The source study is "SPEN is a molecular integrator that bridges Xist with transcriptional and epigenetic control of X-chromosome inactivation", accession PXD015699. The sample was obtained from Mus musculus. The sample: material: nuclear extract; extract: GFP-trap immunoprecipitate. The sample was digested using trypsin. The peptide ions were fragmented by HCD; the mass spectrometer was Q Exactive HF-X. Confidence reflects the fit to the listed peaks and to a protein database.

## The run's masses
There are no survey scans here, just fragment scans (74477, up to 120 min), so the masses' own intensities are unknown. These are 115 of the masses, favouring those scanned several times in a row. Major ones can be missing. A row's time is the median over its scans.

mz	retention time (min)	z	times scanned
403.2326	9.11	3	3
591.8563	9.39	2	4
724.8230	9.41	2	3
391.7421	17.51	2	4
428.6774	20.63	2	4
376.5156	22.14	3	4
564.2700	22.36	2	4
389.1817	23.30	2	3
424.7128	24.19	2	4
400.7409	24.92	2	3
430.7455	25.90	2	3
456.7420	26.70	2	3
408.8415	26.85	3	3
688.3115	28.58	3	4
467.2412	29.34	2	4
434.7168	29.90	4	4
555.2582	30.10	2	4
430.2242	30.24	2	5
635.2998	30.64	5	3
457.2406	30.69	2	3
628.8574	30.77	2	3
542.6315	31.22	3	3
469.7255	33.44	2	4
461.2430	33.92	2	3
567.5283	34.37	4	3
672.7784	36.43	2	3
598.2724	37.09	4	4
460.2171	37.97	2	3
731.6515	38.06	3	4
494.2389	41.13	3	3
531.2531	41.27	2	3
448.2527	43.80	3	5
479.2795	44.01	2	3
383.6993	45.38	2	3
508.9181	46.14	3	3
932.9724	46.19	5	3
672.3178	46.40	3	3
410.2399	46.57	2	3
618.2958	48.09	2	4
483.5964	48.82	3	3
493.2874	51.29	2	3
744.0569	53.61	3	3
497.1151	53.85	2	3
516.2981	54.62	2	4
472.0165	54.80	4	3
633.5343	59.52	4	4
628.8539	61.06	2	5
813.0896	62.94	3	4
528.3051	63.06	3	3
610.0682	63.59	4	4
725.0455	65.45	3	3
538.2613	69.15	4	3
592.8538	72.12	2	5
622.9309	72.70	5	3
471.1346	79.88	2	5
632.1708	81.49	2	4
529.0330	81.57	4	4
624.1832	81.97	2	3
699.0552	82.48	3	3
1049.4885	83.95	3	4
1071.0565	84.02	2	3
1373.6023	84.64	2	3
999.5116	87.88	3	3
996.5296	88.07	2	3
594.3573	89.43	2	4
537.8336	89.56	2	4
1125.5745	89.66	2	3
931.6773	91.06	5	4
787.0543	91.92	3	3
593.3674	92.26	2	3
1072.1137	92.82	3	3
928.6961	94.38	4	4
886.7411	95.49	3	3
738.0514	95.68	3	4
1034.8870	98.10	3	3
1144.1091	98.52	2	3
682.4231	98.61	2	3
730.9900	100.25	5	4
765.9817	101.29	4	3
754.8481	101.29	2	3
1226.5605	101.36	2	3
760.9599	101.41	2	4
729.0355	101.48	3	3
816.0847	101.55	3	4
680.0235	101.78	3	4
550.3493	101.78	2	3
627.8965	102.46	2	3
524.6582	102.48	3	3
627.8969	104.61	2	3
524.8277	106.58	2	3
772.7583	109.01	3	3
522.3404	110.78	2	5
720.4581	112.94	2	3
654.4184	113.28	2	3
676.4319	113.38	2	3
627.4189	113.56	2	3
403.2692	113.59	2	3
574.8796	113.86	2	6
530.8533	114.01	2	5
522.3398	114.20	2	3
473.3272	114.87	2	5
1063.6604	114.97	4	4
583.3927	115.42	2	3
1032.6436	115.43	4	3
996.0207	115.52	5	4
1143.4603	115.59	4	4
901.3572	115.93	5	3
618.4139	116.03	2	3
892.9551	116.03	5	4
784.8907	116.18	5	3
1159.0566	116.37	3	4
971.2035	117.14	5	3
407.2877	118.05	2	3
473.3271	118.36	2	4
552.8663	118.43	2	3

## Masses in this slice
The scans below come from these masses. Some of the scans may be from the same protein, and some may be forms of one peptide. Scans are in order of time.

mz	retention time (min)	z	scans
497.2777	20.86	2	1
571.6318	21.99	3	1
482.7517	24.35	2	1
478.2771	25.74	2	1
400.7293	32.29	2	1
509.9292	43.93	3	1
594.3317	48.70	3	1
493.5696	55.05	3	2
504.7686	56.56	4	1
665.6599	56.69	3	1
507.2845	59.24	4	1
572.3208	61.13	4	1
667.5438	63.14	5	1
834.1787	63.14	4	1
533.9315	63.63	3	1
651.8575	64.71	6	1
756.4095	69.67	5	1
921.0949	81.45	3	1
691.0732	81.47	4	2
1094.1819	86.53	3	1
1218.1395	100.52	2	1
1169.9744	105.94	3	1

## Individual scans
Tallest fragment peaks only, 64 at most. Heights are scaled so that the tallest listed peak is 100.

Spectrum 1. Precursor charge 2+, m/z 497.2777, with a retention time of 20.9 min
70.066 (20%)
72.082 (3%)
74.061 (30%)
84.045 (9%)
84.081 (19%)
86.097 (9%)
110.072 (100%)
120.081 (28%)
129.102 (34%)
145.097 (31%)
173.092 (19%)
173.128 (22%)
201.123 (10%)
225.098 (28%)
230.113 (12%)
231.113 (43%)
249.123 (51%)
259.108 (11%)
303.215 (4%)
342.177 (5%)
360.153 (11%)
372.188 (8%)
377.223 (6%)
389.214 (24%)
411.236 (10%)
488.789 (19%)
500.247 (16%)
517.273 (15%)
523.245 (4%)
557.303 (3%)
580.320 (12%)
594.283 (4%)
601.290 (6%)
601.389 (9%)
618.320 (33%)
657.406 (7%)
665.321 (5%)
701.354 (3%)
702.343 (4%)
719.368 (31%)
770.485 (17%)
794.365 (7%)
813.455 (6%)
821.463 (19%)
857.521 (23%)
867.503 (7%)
What each peak is:
Imm-V	72.082
a1	74.061
Imm-Q-17	84.045
Imm-K-17	84.081
a2	145.097
b2	173.092
b3	230.113
y2	303.215
y7^2	411.236
y7	821.463
Rank 1: TAGYQAVKR
Confidence: high
From: Sentrin-specific protease 1 (Senp1, P59110)

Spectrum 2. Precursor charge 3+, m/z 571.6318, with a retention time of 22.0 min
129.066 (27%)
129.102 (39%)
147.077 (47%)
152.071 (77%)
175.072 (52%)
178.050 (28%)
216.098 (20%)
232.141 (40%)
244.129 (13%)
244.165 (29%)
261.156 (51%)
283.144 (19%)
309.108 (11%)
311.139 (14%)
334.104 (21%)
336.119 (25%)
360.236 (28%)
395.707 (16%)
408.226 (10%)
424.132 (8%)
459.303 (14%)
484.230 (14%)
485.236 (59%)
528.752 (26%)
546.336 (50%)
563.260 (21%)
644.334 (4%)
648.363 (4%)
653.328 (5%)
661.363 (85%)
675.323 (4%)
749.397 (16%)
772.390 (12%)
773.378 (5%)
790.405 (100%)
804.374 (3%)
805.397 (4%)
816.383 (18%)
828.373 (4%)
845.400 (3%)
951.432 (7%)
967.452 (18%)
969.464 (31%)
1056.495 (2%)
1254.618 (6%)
What each peak is:
y1-18	129.102
b2	216.098
y2	244.165
y11^2	648.363
y13^2	749.397
b7	773.378
Rank 1: SQSDLNKENEKPVPK
Confidence: low
From: CASP8-associated protein 2 (Casp8ap2, Q9WUF3), if the peptide is right

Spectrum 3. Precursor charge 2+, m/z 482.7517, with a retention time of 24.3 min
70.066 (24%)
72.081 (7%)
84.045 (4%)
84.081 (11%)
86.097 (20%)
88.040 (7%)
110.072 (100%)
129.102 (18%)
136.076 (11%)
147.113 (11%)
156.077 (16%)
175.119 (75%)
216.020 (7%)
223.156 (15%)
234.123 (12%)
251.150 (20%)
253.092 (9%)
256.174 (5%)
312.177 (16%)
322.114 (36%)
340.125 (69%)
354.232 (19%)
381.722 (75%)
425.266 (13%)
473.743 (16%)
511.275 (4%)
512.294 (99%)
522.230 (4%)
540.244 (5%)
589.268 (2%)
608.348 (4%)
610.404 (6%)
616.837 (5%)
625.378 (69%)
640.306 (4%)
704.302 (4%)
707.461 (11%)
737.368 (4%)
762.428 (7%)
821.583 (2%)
What each peak is:
Imm-L/I	86.097
Imm-D	88.040
Imm-H	110.072
y1	175.119
internal HL-28	223.156
internal HL	251.150
internal DH	253.092
y2	312.177
b3-18	322.114
b3	340.125
y6^2	381.722
y3	425.266
p-18^2	473.743
y4	512.294
b5-18	522.230
b5	540.244
y5-17	608.348
y5	625.378
Rank 1: SDHLSLHR
Confidence: very high
From: Krueppel-like factor 8 (Klf8, Q8BLM0)

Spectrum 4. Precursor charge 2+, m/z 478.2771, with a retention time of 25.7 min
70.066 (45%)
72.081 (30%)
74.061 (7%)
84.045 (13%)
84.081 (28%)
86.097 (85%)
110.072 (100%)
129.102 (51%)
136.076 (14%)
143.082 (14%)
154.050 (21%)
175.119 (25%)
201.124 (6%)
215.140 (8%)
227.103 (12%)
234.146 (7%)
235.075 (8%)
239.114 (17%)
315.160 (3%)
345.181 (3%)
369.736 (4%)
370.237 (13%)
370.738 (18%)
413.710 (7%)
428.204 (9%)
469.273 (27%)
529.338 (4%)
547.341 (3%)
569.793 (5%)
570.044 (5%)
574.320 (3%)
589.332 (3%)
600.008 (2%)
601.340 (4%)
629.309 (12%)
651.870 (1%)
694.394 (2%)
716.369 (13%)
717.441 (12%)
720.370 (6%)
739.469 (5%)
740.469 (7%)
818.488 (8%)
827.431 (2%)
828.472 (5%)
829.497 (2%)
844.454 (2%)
What each peak is:
Imm-P	70.066
Imm-T	74.061
Imm-K-17	84.081
Imm-L/I	86.097
Imm-H	110.072
y1	175.119
b2	239.114
p-18^2	469.273
y4	547.341
y6	717.441
y7	818.488
Rank 1: HTGIKPFR
Confidence: low
From: Krueppel-like factor 8 (Klf8, Q8BLM0), if the peptide is right

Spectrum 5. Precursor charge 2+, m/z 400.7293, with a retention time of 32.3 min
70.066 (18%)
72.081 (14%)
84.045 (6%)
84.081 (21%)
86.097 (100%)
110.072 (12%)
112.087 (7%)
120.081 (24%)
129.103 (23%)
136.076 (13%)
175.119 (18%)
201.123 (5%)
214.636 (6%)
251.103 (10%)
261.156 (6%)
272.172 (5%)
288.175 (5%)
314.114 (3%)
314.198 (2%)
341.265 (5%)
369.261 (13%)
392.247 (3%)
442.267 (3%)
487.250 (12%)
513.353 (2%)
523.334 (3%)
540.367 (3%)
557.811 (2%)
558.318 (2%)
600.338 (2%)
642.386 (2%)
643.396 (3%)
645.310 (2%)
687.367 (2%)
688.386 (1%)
What each peak is:
Imm-P	70.066
Imm-E-18	84.045
Imm-K-17	84.081
Imm-L/I	86.097
y1-18	129.103
b2	201.123
y2	261.156
y4	487.250
y5	600.338
y6	687.367
Rank 1: ISIPENK
Confidence: high
From: CASP8-associated protein 2 (Casp8ap2, Q9WUF3)

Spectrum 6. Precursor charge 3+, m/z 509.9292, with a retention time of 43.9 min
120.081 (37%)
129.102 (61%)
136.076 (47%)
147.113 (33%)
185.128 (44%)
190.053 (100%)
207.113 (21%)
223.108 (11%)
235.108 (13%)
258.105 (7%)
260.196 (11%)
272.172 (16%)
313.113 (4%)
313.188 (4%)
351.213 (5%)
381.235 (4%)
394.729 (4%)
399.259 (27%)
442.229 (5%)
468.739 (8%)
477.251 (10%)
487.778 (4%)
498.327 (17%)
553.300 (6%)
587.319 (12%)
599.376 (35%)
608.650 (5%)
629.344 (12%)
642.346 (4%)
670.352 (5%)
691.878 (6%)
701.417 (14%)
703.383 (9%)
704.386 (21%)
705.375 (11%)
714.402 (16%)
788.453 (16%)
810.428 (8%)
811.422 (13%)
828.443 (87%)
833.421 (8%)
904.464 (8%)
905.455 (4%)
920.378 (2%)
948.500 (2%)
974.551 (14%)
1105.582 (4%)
What each peak is:
Imm-F	120.081
y1-18	129.102
y1	147.113
b3-18	258.105
y2	260.196
y6^2	351.213
y7^2	394.729
y9^2	487.778
y10^2	553.300
y12^2	670.352
y6	701.417
y7	788.453
y9	974.551
y10	1105.582
Rank 1: STSFMSVSPSKEIK
Confidence: very high
From: DEP domain-containing mTOR-interacting protein (Deptor, Q570Y9)

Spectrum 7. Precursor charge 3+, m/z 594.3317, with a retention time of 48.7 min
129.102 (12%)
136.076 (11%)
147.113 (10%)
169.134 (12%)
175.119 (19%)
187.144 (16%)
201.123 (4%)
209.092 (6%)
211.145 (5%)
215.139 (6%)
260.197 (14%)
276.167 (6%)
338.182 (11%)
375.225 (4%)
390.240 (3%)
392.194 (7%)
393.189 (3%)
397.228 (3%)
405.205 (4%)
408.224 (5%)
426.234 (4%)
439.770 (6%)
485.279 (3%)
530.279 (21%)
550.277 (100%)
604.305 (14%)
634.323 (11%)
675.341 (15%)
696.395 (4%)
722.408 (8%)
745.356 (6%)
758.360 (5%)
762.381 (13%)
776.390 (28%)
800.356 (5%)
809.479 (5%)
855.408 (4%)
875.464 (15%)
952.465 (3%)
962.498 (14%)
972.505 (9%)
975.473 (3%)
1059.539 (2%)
What each peak is:
a2	169.134
y1	175.119
y2	276.167
y3	405.205
y5	604.305
y6	675.341
b6	696.395
y7	776.390
b7	809.479
y8	875.464
y9	972.505
Rank 1: VPLEKEIPVTAAQETR
Confidence: very high
From: Sentrin-specific protease 1 (Senp1, P59110)

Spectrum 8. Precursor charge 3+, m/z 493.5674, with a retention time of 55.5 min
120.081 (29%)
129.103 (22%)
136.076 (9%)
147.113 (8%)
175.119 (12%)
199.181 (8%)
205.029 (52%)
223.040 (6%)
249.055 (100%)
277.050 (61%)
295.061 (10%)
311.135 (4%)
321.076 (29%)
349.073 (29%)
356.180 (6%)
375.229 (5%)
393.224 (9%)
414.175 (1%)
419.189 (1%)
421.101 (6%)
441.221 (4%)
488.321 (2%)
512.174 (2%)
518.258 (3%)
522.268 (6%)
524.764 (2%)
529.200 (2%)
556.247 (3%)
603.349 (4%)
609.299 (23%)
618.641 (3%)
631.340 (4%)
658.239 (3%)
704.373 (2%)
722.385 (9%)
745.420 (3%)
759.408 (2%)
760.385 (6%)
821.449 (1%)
What each peak is:
Imm-F	120.081
y1	175.119
y3	393.224
b4	414.175
b5-17	512.174
y4	522.268
b5	529.200
y5	609.299
b6	658.239
y6-18	704.373
y6	722.385
y7	821.449
Rank 1: NGNQDEVLSEAFR
Confidence: very high
From: Sentrin-specific protease 1 (Senp1, P59110)

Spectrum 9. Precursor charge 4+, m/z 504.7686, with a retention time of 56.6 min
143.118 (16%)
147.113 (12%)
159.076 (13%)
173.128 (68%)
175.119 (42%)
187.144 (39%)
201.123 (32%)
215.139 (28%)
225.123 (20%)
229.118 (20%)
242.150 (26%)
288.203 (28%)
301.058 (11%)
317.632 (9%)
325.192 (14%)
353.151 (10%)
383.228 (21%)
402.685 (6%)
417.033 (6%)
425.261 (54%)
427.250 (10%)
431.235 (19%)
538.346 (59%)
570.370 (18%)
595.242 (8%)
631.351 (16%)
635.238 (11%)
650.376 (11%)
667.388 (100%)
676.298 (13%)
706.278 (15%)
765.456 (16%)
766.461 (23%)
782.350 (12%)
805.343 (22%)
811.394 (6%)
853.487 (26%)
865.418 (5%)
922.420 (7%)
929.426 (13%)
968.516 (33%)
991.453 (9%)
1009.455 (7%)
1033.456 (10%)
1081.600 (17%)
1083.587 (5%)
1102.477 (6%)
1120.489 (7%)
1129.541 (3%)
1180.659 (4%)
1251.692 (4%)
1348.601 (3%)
What each peak is:
y1	175.119
internal LD-28	201.123
b2-17	225.123
internal LD	229.118
b2	242.150
y2	288.203
y5-18^2	325.192
y3	425.261
y7^2	427.250
y4	538.346
y5	667.388
y6	766.461
y7	853.487
y8	968.516
y9	1081.600
y10	1180.659
Rank 1: LQEQEHAVLDSVELHLR
Confidence: very high
From: Sentrin-specific protease 1 (Senp1, P59110)

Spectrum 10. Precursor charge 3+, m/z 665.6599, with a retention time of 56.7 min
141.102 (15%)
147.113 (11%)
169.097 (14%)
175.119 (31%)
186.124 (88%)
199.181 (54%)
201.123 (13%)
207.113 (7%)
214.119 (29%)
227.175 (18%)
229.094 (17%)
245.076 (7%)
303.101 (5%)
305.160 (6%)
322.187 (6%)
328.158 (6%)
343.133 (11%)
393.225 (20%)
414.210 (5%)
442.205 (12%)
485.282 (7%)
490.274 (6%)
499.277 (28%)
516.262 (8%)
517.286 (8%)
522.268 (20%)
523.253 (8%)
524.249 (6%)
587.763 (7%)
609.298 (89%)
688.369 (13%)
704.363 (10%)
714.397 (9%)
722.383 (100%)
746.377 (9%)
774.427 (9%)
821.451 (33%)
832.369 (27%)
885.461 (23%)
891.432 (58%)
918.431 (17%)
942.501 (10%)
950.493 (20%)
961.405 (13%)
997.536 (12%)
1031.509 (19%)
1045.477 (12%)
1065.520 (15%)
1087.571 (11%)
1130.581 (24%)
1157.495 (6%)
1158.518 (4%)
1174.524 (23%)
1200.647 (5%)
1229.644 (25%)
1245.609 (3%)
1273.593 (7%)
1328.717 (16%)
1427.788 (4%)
Against scan 8, the neutral mass is about 516.28 Da heavier. Shared peaks include that scan's y1, y3, y4, y5, y6 and y7. Moved by the same mass: that scan's b5 to 1045.477 (b9 here), b6 to 1174.524 (b10 here).
What each peak is:
y1	175.119
a2	186.124
internal LS	201.123
b2	214.119
internal DE	245.076
y2-17	305.160
y2	322.187
y3	393.225
b4-18	499.277
b4	517.286
y4	522.268
b10^2	587.763
y5	609.298
y6	722.383
y7	821.451
y15^2	891.432
y8	950.493
b9	1045.477
y9	1065.520
b10-17	1157.495
b10	1174.524
b11	1273.593
Rank 1: NVFRNGNQDEVLSEAFR
Confidence: very high
From: Sentrin-specific protease 1 (Senp1, P59110)

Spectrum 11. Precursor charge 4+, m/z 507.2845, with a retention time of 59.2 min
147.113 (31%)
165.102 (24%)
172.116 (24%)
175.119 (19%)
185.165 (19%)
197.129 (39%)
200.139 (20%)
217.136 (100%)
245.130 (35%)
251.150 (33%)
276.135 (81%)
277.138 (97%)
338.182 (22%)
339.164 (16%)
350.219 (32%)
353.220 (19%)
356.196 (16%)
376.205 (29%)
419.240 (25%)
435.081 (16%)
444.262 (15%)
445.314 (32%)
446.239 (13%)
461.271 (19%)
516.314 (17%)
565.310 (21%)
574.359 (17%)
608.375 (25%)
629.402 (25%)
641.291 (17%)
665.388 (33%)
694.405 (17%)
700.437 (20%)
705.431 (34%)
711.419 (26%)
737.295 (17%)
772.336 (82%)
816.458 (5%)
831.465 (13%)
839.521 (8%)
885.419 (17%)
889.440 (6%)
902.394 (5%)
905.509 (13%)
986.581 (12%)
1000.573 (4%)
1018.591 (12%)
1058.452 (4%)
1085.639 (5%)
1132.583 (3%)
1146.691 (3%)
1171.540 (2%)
What each peak is:
y1	147.113
b3-18	338.182
b3-17	339.164
b3	356.196
y4	461.271
b5-18	565.310
y5	574.359
y11^2	665.388
y6	711.419
y7	839.521
y8	986.581
y9	1085.639
Rank 1: QININNPFVFKHISNLK
Confidence: very high
From: Cleavage and polyadenylation specificity factor subunit 3 (Cpsf3, Q9QXK7)

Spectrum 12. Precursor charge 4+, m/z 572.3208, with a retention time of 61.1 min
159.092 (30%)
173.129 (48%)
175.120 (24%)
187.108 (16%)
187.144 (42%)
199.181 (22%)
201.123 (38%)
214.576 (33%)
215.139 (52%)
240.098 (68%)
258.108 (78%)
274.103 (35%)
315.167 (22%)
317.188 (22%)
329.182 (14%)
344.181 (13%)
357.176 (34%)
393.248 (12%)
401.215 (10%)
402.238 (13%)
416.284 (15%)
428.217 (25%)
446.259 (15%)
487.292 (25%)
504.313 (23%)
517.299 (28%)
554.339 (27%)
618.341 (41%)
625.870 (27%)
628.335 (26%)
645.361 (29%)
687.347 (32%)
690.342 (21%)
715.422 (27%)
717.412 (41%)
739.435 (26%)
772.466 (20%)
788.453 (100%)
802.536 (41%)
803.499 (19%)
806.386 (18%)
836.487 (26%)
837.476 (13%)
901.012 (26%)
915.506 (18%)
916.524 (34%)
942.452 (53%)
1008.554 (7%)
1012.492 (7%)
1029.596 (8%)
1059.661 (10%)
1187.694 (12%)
What each peak is:
a2	187.144
b2	215.139
y3	393.248
y4-17	504.313
y12^2	715.422
y14^2	836.487
y15^2	901.012
y9	1059.661
Rank 1: LTGDVEELEIQEKPALKVFK
Confidence: high
From: Cleavage and polyadenylation specificity factor subunit 3 (Cpsf3, Q9QXK7)

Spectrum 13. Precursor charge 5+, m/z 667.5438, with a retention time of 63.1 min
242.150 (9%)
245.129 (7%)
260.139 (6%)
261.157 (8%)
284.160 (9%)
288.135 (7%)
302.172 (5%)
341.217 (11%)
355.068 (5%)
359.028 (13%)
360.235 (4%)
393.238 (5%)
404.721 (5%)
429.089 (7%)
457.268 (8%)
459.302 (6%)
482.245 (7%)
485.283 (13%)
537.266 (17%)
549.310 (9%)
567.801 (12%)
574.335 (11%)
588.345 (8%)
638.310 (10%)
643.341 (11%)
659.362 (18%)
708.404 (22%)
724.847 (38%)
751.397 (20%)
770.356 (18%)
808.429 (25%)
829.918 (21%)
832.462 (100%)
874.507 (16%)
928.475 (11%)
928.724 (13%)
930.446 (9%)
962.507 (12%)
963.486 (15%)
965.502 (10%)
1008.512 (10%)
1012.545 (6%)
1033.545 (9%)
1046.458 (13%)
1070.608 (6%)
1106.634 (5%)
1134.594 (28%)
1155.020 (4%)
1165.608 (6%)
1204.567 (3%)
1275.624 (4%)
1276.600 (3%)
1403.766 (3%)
What each peak is:
b3-18	284.160
b3	302.172
y3	360.235
y4	459.302
y5	588.345
y12^2	638.310
y21^3	770.356
y21^2	1155.020
y11	1204.567
y12	1275.624
Rank 1: STLQQLLKLPQEEGDHQIADAETAEEVKGR
Confidence: low
From: Condensin complex subunit 1 (Ncapd2, Q8K2Z4), if the peptide is right

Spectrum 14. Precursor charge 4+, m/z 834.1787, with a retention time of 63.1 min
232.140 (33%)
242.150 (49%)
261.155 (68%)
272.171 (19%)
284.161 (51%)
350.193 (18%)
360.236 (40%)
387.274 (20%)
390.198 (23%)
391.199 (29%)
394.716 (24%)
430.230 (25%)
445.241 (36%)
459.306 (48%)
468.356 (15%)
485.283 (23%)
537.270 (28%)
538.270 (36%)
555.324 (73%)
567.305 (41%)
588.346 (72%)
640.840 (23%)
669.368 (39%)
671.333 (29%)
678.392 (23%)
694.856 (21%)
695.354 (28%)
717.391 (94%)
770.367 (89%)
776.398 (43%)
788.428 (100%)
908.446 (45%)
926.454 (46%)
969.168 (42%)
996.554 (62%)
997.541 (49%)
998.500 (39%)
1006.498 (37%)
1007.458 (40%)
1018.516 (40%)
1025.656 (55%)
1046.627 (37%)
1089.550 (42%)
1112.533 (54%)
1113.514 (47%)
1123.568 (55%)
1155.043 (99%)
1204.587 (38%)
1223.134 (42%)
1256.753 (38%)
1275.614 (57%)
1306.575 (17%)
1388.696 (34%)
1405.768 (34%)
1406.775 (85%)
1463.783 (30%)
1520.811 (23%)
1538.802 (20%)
What each peak is:
y2	232.140
internal LQ	242.150
b3-18	284.161
y6-18^2	350.193
y3	360.236
y7^2	394.716
b4	430.230
y8^2	445.241
y4	459.306
internal LLKL	468.356
y5	588.346
y13^2	694.856
y13^2+i	695.354
y6	717.391
y21^3	770.367
y7	788.428
y9	1018.516
y10	1089.550
y21^2	1155.043
y11	1204.587
b22^2	1223.134
y12	1275.614
y13	1388.696
Rank 1: STLQQLLKLPQEEGDHQIADAETAEEVKGR
Confidence: high
From: Condensin complex subunit 1 (Ncapd2, Q8K2Z4)

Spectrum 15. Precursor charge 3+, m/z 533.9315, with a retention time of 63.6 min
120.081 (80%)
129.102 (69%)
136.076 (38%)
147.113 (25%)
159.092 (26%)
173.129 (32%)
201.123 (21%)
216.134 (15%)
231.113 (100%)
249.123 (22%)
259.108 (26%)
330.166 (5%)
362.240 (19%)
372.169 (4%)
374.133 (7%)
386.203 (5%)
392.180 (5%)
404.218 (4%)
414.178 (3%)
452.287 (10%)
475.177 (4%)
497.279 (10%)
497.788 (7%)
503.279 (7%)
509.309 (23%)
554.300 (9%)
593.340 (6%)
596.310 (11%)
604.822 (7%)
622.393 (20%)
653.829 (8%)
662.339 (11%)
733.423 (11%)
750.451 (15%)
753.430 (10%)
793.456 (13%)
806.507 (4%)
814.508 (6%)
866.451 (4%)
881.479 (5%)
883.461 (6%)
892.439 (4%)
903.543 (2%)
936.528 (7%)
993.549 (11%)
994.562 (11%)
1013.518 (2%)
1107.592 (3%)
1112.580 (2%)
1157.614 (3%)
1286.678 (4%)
What each peak is:
Imm-F	120.081
y1-18	129.102
y1	147.113
Imm-W	159.092
internal SK	216.134
a2	249.123
b2-18	259.108
y3	362.240
internal GWQ	372.169
b3-18	374.133
b4-18	475.177
y8^2	497.279
y4	509.309
y9^2	554.300
y10-17^2	596.310
y10^2	604.822
y5	622.393
y11-17^2	653.829
y11^2	662.339
y6-17	733.423
y6	750.451
y7	936.528
y8	993.549
y9	1107.592
Rank 1: EFDTNGWQLFSKK
Confidence: very high
From: Sentrin-specific protease 1 (Senp1, P59110)

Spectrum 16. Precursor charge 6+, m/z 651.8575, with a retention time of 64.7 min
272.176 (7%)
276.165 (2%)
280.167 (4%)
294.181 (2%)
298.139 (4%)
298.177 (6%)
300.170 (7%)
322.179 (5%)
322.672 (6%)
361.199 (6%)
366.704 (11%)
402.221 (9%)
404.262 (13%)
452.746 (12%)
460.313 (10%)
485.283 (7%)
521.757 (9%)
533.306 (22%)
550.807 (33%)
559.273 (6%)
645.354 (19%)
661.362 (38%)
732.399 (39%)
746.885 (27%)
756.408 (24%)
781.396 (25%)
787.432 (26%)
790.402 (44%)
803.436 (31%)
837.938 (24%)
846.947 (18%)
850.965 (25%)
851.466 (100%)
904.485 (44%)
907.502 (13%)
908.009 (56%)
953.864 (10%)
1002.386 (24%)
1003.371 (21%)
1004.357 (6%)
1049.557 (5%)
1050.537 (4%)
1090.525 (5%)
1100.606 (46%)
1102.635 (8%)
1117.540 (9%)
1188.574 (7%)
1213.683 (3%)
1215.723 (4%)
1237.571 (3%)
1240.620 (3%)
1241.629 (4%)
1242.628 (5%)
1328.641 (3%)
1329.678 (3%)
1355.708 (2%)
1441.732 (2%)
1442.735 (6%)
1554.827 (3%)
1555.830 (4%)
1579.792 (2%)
What each peak is:
internal PVT-18	280.167
internal PVT	298.177
y5-18^2	322.179
y5-17^2	322.672
y6^2	366.704
y7^2	402.221
y3	404.262
y8^2	452.746
y4	533.306
y10^2	550.807
y5	661.362
y6	732.399
y7	803.436
y8	904.485
y10	1100.606
y11	1213.683
Rank 1: LQEQEHAVLDSVELHLRVPLEKEIPVTAAQETRK
Confidence: low
From: Sentrin-specific protease 1 (Senp1, P59110), if the peptide is right

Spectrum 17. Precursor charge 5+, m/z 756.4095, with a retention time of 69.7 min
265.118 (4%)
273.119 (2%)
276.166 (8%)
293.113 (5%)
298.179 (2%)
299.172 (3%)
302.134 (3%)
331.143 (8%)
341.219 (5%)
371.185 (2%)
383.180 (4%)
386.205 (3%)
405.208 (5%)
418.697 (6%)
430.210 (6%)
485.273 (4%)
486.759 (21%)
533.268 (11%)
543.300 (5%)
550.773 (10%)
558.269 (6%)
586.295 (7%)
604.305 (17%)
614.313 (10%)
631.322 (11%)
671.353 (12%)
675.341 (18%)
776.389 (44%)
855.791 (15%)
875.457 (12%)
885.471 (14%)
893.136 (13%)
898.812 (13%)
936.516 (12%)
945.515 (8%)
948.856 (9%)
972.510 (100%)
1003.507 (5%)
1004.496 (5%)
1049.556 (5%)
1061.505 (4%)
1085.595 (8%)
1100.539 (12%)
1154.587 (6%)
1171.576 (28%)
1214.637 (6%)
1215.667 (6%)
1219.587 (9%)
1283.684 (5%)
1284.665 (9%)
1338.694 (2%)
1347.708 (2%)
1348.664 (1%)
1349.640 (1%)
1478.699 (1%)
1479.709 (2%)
Relative to scan 7, this peptide measures about 1997.04 Da heavier. The peaks in common include scan 7's y2, y3, y5, y6, y7, y8 and y9.
What each peak is:
y2	276.166
internal DSV	302.134
b6^2	383.180
y3	405.208
b7^2	418.697
y9^2	486.759
y4	533.268
y10^2	543.300
y5-18	586.295
y5	604.305
y6	675.341
y7	776.389
y8	875.457
y9	972.510
y10	1085.595
y11	1214.637
b23-17^2	1338.694
b13	1478.699
b13+i	1479.709
Rank 1: LQEQEHAVLDSVELHLRVPLEKEIPVTAAQETR
Confidence: high
From: Sentrin-specific protease 1 (Senp1, P59110)

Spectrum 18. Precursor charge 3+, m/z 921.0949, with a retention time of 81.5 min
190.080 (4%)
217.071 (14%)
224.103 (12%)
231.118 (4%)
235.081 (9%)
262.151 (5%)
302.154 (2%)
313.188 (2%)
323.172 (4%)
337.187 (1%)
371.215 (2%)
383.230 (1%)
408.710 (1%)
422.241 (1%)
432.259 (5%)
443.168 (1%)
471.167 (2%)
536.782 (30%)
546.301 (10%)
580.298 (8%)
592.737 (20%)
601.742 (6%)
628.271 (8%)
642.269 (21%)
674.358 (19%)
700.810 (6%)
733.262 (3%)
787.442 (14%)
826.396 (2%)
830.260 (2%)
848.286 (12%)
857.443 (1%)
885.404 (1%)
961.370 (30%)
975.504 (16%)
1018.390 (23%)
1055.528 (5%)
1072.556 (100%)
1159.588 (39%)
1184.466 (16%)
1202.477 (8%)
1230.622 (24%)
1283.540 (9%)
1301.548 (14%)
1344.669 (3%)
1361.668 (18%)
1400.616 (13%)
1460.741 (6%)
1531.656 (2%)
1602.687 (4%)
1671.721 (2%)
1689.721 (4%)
What each peak is:
internal VM	231.118
y2	262.151
internal VMA	302.154
internal PSVV	383.230
y4	432.259
a4	443.168
b4	471.167
y10^2	536.782
y5	546.301
y11^2	580.298
b11-18^2	592.737
b11^2	601.742
b12-18^2	642.269
y6	674.358
b13^2	700.810
b6	733.262
y7	787.442
b7	848.286
b8	961.370
y9	975.504
b9	1018.390
y10-17	1055.528
y10	1072.556
y11	1159.588
b11-18	1184.466
b11	1202.477
y12	1230.622
b12-18	1283.540
b12	1301.548
y13	1361.668
b13	1400.616
y14	1460.741
b14	1531.656
b15	1602.687
b16-18	1671.721
b16	1689.721
Rank 1: SMDHFDDIGPSVVMASPGMIQNGLSR
Confidence: very high
From: Cleavage and polyadenylation specificity factor subunit 3 (Cpsf3, Q9QXK7)

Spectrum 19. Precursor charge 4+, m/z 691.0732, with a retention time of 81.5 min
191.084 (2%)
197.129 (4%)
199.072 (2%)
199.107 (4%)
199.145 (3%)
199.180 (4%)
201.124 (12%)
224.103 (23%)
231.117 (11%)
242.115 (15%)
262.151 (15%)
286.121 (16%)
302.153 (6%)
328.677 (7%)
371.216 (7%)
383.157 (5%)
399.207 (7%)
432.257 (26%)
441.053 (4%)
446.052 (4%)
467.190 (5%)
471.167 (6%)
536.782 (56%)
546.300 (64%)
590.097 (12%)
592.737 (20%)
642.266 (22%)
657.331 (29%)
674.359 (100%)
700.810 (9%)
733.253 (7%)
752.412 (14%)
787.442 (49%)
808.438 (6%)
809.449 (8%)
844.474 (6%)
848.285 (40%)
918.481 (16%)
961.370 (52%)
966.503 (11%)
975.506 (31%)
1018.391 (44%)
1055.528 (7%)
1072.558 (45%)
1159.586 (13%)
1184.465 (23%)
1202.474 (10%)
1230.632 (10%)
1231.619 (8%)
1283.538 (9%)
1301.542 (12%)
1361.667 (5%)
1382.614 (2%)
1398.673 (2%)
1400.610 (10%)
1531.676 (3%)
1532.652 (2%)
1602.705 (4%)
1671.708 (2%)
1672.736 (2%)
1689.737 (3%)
The same neutral mass as scan 18, in a different charge state and at about the same time. The peaks in common include scan 18's y6, y7, y9, y10, y10^2, y11, y12 and y13.
What each peak is:
a2	191.084
internal VV	199.145
internal LS	201.124
internal GPS-18	224.103
internal VM	231.117
internal GPS	242.115
y2	262.151
internal PGM	286.121
internal VMA	302.153
y6-18^2	328.677
internal PGMI	399.207
y4	432.257
b4	471.167
y10^2	536.782
y5	546.300
b11-18^2	592.737
b12-18^2	642.266
y6-17	657.331
y6	674.359
b13^2	700.810
b6	733.253
y7	787.442
b7	848.285
y8	918.481
b8	961.370
y9	975.506
b9	1018.391
y10-17	1055.528
y10	1072.558
y11	1159.586
b11-18	1184.465
b11	1202.474
y12	1230.632
b12-18	1283.538
b12	1301.542
y13	1361.667
b13-18	1382.614
b13	1400.610
b14	1531.676
b15	1602.705
b16-18	1671.708
b16	1689.737
Rank 1: SMDHFDDIGPSVVMASPGMIQNGLSR
Confidence: very high
From: Cleavage and polyadenylation specificity factor subunit 3 (Cpsf3, Q9QXK7)

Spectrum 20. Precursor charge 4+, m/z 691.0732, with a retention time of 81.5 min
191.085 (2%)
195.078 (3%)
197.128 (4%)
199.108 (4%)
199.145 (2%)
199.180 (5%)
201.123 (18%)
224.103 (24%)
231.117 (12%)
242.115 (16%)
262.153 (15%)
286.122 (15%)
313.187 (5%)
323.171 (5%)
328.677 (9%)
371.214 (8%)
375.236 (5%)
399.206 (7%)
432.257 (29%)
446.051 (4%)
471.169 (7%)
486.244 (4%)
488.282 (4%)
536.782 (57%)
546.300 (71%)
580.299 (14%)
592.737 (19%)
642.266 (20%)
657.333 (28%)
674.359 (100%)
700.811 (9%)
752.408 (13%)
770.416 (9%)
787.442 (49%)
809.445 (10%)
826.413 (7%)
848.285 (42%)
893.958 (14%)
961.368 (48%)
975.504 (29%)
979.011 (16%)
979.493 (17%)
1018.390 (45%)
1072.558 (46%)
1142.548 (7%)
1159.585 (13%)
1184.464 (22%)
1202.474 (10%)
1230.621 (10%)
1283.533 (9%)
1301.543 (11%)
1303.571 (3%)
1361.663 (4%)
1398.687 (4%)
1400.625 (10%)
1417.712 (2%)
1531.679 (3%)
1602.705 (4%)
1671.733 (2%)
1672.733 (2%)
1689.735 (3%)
Same precursor as scan 19 and at about the same time. Recurring here: that scan's y6, y7, y9, y10, y10^2, y11, y12 and y13.
What each peak is:
a2	191.085
internal VV	199.145
internal LS	201.123
internal GPS-18	224.103
internal VM	231.117
internal GPS	242.115
y2	262.153
internal PGM	286.122
y6-18^2	328.677
y3	375.236
internal PGMI	399.206
y4	432.257
b4	471.169
y10^2	536.782
y5	546.300
y11^2	580.299
b11-18^2	592.737
b12-18^2	642.266
y6-17	657.333
y6	674.359
b13^2	700.811
y7-17	770.416
y7	787.442
b7	848.285
b8	961.368
y9	975.504
b9	1018.390
y10	1072.558
y11-17	1142.548
y11	1159.585
b11-18	1184.464
b11	1202.474
y12	1230.621
b12-18	1283.533
b12	1301.543
y13	1361.663
b13	1400.625
b14	1531.679
b15	1602.705
b16-18	1671.733
b16-18+i	1672.733
b16	1689.735
Rank 1: SMDHFDDIGPSVVMASPGMIQNGLSR
Confidence: very high
From: Cleavage and polyadenylation specificity factor subunit 3 (Cpsf3, Q9QXK7)

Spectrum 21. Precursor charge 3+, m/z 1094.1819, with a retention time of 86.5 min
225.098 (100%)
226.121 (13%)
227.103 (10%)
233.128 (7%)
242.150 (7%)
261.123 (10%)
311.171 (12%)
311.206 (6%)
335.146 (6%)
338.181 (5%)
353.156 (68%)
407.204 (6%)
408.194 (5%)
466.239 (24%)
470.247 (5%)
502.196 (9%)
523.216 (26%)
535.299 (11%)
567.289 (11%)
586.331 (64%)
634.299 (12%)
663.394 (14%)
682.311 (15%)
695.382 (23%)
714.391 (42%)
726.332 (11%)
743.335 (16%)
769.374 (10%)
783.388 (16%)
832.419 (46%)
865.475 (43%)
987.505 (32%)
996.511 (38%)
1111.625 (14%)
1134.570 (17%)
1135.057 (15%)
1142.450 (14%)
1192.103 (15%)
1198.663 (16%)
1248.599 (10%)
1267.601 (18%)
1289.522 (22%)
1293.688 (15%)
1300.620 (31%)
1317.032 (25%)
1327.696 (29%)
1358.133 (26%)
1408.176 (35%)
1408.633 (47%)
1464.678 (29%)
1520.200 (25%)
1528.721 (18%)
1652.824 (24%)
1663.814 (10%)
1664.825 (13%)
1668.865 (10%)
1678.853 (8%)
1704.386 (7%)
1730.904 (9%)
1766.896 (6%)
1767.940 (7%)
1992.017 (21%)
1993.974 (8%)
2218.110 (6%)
What each peak is:
b2	225.098
internal PE	227.103
internal QL	242.150
b3-18	335.146
b3	353.156
b4	466.239
y4	535.299
b5	567.289
y5	663.394
b6	682.311
y16-18^2	987.505
y16^2	996.511
y18^2	1134.570
b10	1142.450
b11	1289.522
y10	1293.688
y23^2	1408.176
y24^2	1464.678
y25-17^2	1520.200
y25^2	1528.721
y13	1652.824
y16	1992.017
Rank 1: SHQLTDSEDEFPEITEEMEKEIKNVFR
Confidence: high
From: Sentrin-specific protease 1 (Senp1, P59110)

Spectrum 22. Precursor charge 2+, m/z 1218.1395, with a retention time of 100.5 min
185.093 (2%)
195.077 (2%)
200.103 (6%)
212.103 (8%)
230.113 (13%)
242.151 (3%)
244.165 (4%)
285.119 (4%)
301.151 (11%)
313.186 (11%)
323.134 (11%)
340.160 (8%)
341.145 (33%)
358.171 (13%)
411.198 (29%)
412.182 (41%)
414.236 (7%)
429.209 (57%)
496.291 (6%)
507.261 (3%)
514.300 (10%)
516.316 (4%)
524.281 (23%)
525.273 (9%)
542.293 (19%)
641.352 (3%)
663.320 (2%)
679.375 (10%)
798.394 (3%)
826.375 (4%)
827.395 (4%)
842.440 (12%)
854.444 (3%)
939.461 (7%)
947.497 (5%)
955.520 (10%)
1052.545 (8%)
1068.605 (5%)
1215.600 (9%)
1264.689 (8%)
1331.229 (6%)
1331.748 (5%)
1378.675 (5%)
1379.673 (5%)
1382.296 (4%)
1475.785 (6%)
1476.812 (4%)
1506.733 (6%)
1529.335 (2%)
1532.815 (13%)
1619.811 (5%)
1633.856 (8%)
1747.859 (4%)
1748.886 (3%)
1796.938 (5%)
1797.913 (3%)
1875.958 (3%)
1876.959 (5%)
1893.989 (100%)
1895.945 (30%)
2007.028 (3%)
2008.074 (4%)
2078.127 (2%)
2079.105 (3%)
What each peak is:
internal QA	200.103
b2-18	212.103
b2	230.113
internal QL	242.151
internal TQA	301.151
internal QAI	313.186
b3-18	340.160
b3-17	341.145
b3	358.171
b4-18	411.198
b4-17	412.182
internal TQAI	414.236
b4	429.209
a5	514.300
y4	516.316
b5-18	524.281
b5-17	525.273
b5	542.293
y5	679.375
y6	842.440
y15^2	947.497
y7	955.520
y8	1068.605
y11	1475.785
y12	1532.815
y13	1633.856
y14	1796.938
y15-18	1875.958
y15-17	1876.959
y15	1893.989
y16	2007.028
y17	2078.127
Rank 1: QTQAIPYTGPFYLLYYQLQK
Confidence: very high
From: Cleavage and polyadenylation specificity factor subunit 3 (Cpsf3, Q9QXK7)

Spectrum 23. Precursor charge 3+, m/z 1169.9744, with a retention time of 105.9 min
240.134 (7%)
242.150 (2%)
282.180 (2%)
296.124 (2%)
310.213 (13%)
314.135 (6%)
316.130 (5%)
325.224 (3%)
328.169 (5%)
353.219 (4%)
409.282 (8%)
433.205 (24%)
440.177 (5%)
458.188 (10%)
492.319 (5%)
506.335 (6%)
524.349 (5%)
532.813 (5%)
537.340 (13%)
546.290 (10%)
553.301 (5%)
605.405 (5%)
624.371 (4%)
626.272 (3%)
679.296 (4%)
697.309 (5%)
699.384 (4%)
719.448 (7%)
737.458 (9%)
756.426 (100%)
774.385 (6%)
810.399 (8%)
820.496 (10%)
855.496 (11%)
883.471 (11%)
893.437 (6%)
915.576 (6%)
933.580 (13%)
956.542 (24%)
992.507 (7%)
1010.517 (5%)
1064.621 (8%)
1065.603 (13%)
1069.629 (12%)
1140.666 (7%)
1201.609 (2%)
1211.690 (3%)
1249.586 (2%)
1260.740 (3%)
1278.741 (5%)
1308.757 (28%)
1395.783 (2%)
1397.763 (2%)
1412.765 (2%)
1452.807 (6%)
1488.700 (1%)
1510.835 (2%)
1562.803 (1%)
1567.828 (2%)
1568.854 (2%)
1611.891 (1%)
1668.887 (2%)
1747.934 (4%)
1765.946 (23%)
What each peak is:
internal PAA	240.134
internal PTD-18	296.124
internal PLV	310.213
internal PTD	314.135
internal PMV	328.169
internal PAAI	353.219
internal PLVV	409.282
y5	433.205
internal PTDGS	458.188
b5-18	506.335
b5	524.349
internal PLVVQ	537.340
y6	546.290
internal PLIGGD	553.301
b6-18	605.405
internal PLVVQS	624.371
y8	756.426
b8-18	820.496
y9	855.496
y19^2	883.471
b9-18	933.580
y10	956.542
y11	1069.629
y12	1140.666
y13	1211.690
b12-18	1260.740
b12	1278.741
y14	1308.757
y15	1395.783
y16	1452.807
y17	1567.828
b15-18	1611.891
y18	1668.887
y19-18	1747.934
y19	1765.946
Rank 1: TIPLVVQSLPMVYTSLPTDGSPAAITVPLIGGDGK
Confidence: high
From: Krueppel-like factor 8 (Klf8, Q8BLM0)

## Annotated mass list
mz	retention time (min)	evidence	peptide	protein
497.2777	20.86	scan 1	TAGYQAVKR	Senp1
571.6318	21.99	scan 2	SQSDLNKENEKPVPK (uncertain)	Casp8ap2, if the peptide is right
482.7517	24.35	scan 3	SDHLSLHR	Klf8
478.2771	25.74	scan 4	HTGIKPFR (only a guess)	Klf8, if the peptide is right
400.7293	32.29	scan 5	ISIPENK	Casp8ap2
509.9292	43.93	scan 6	STSFMSVSPSKEIK	Deptor
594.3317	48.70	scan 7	VPLEKEIPVTAAQETR	Senp1
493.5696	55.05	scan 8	NGNQDEVLSEAFR	Senp1
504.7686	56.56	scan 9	LQEQEHAVLDSVELHLR	Senp1
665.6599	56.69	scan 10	NVFRNGNQDEVLSEAFR	Senp1
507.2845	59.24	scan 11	QININNPFVFKHISNLK	Cpsf3
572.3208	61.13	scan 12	LTGDVEELEIQEKPALKVFK	Cpsf3
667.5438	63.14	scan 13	STLQQLLKLPQEEGDHQIADAETAEEVKGR (uncertain)	Ncapd2, if the peptide is right
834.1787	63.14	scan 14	STLQQLLKLPQEEGDHQIADAETAEEVKGR	Ncapd2
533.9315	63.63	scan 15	EFDTNGWQLFSKK	Senp1
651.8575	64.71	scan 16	LQEQEHAVLDSVELHLRVPLEKEIPVTAAQETRK (uncertain)	Senp1, if the peptide is right
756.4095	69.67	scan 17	LQEQEHAVLDSVELHLRVPLEKEIPVTAAQETR	Senp1
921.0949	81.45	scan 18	SMDHFDDIGPSVVMASPGMIQNGLSR	Cpsf3
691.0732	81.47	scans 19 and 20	SMDHFDDIGPSVVMASPGMIQNGLSR	Cpsf3
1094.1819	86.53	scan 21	SHQLTDSEDEFPEITEEMEKEIKNVFR	Senp1
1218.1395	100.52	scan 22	QTQAIPYTGPFYLLYYQLQK	Cpsf3
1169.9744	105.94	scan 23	TIPLVVQSLPMVYTSLPTDGSPAAITVPLIGGDGK	Klf8

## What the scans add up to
- Scans 1, 7, 8, 9, 10, 15, 17 and 21: 8 peptides of Sentrin-specific protease 1 (Senp1, P59110). These scans cover residues 371-403, 406-445, 499-507 and 574-586 of its 640 residues. Scan 16 may belong here too.
- Scans 3 and 23: 2 peptides of Krueppel-like factor 8 (Klf8, Q8BLM0). These scans cover residues 173-207 and 342-349 of its 355 residues. Scan 4 may belong here too.
- Scans 11, 12, 18, 19, 20 and 22: 4 peptides of Cleavage and polyadenylation specificity factor subunit 3 (Cpsf3, Q9QXK7). These scans cover residues 296-338 and 513-552 of its 684 residues.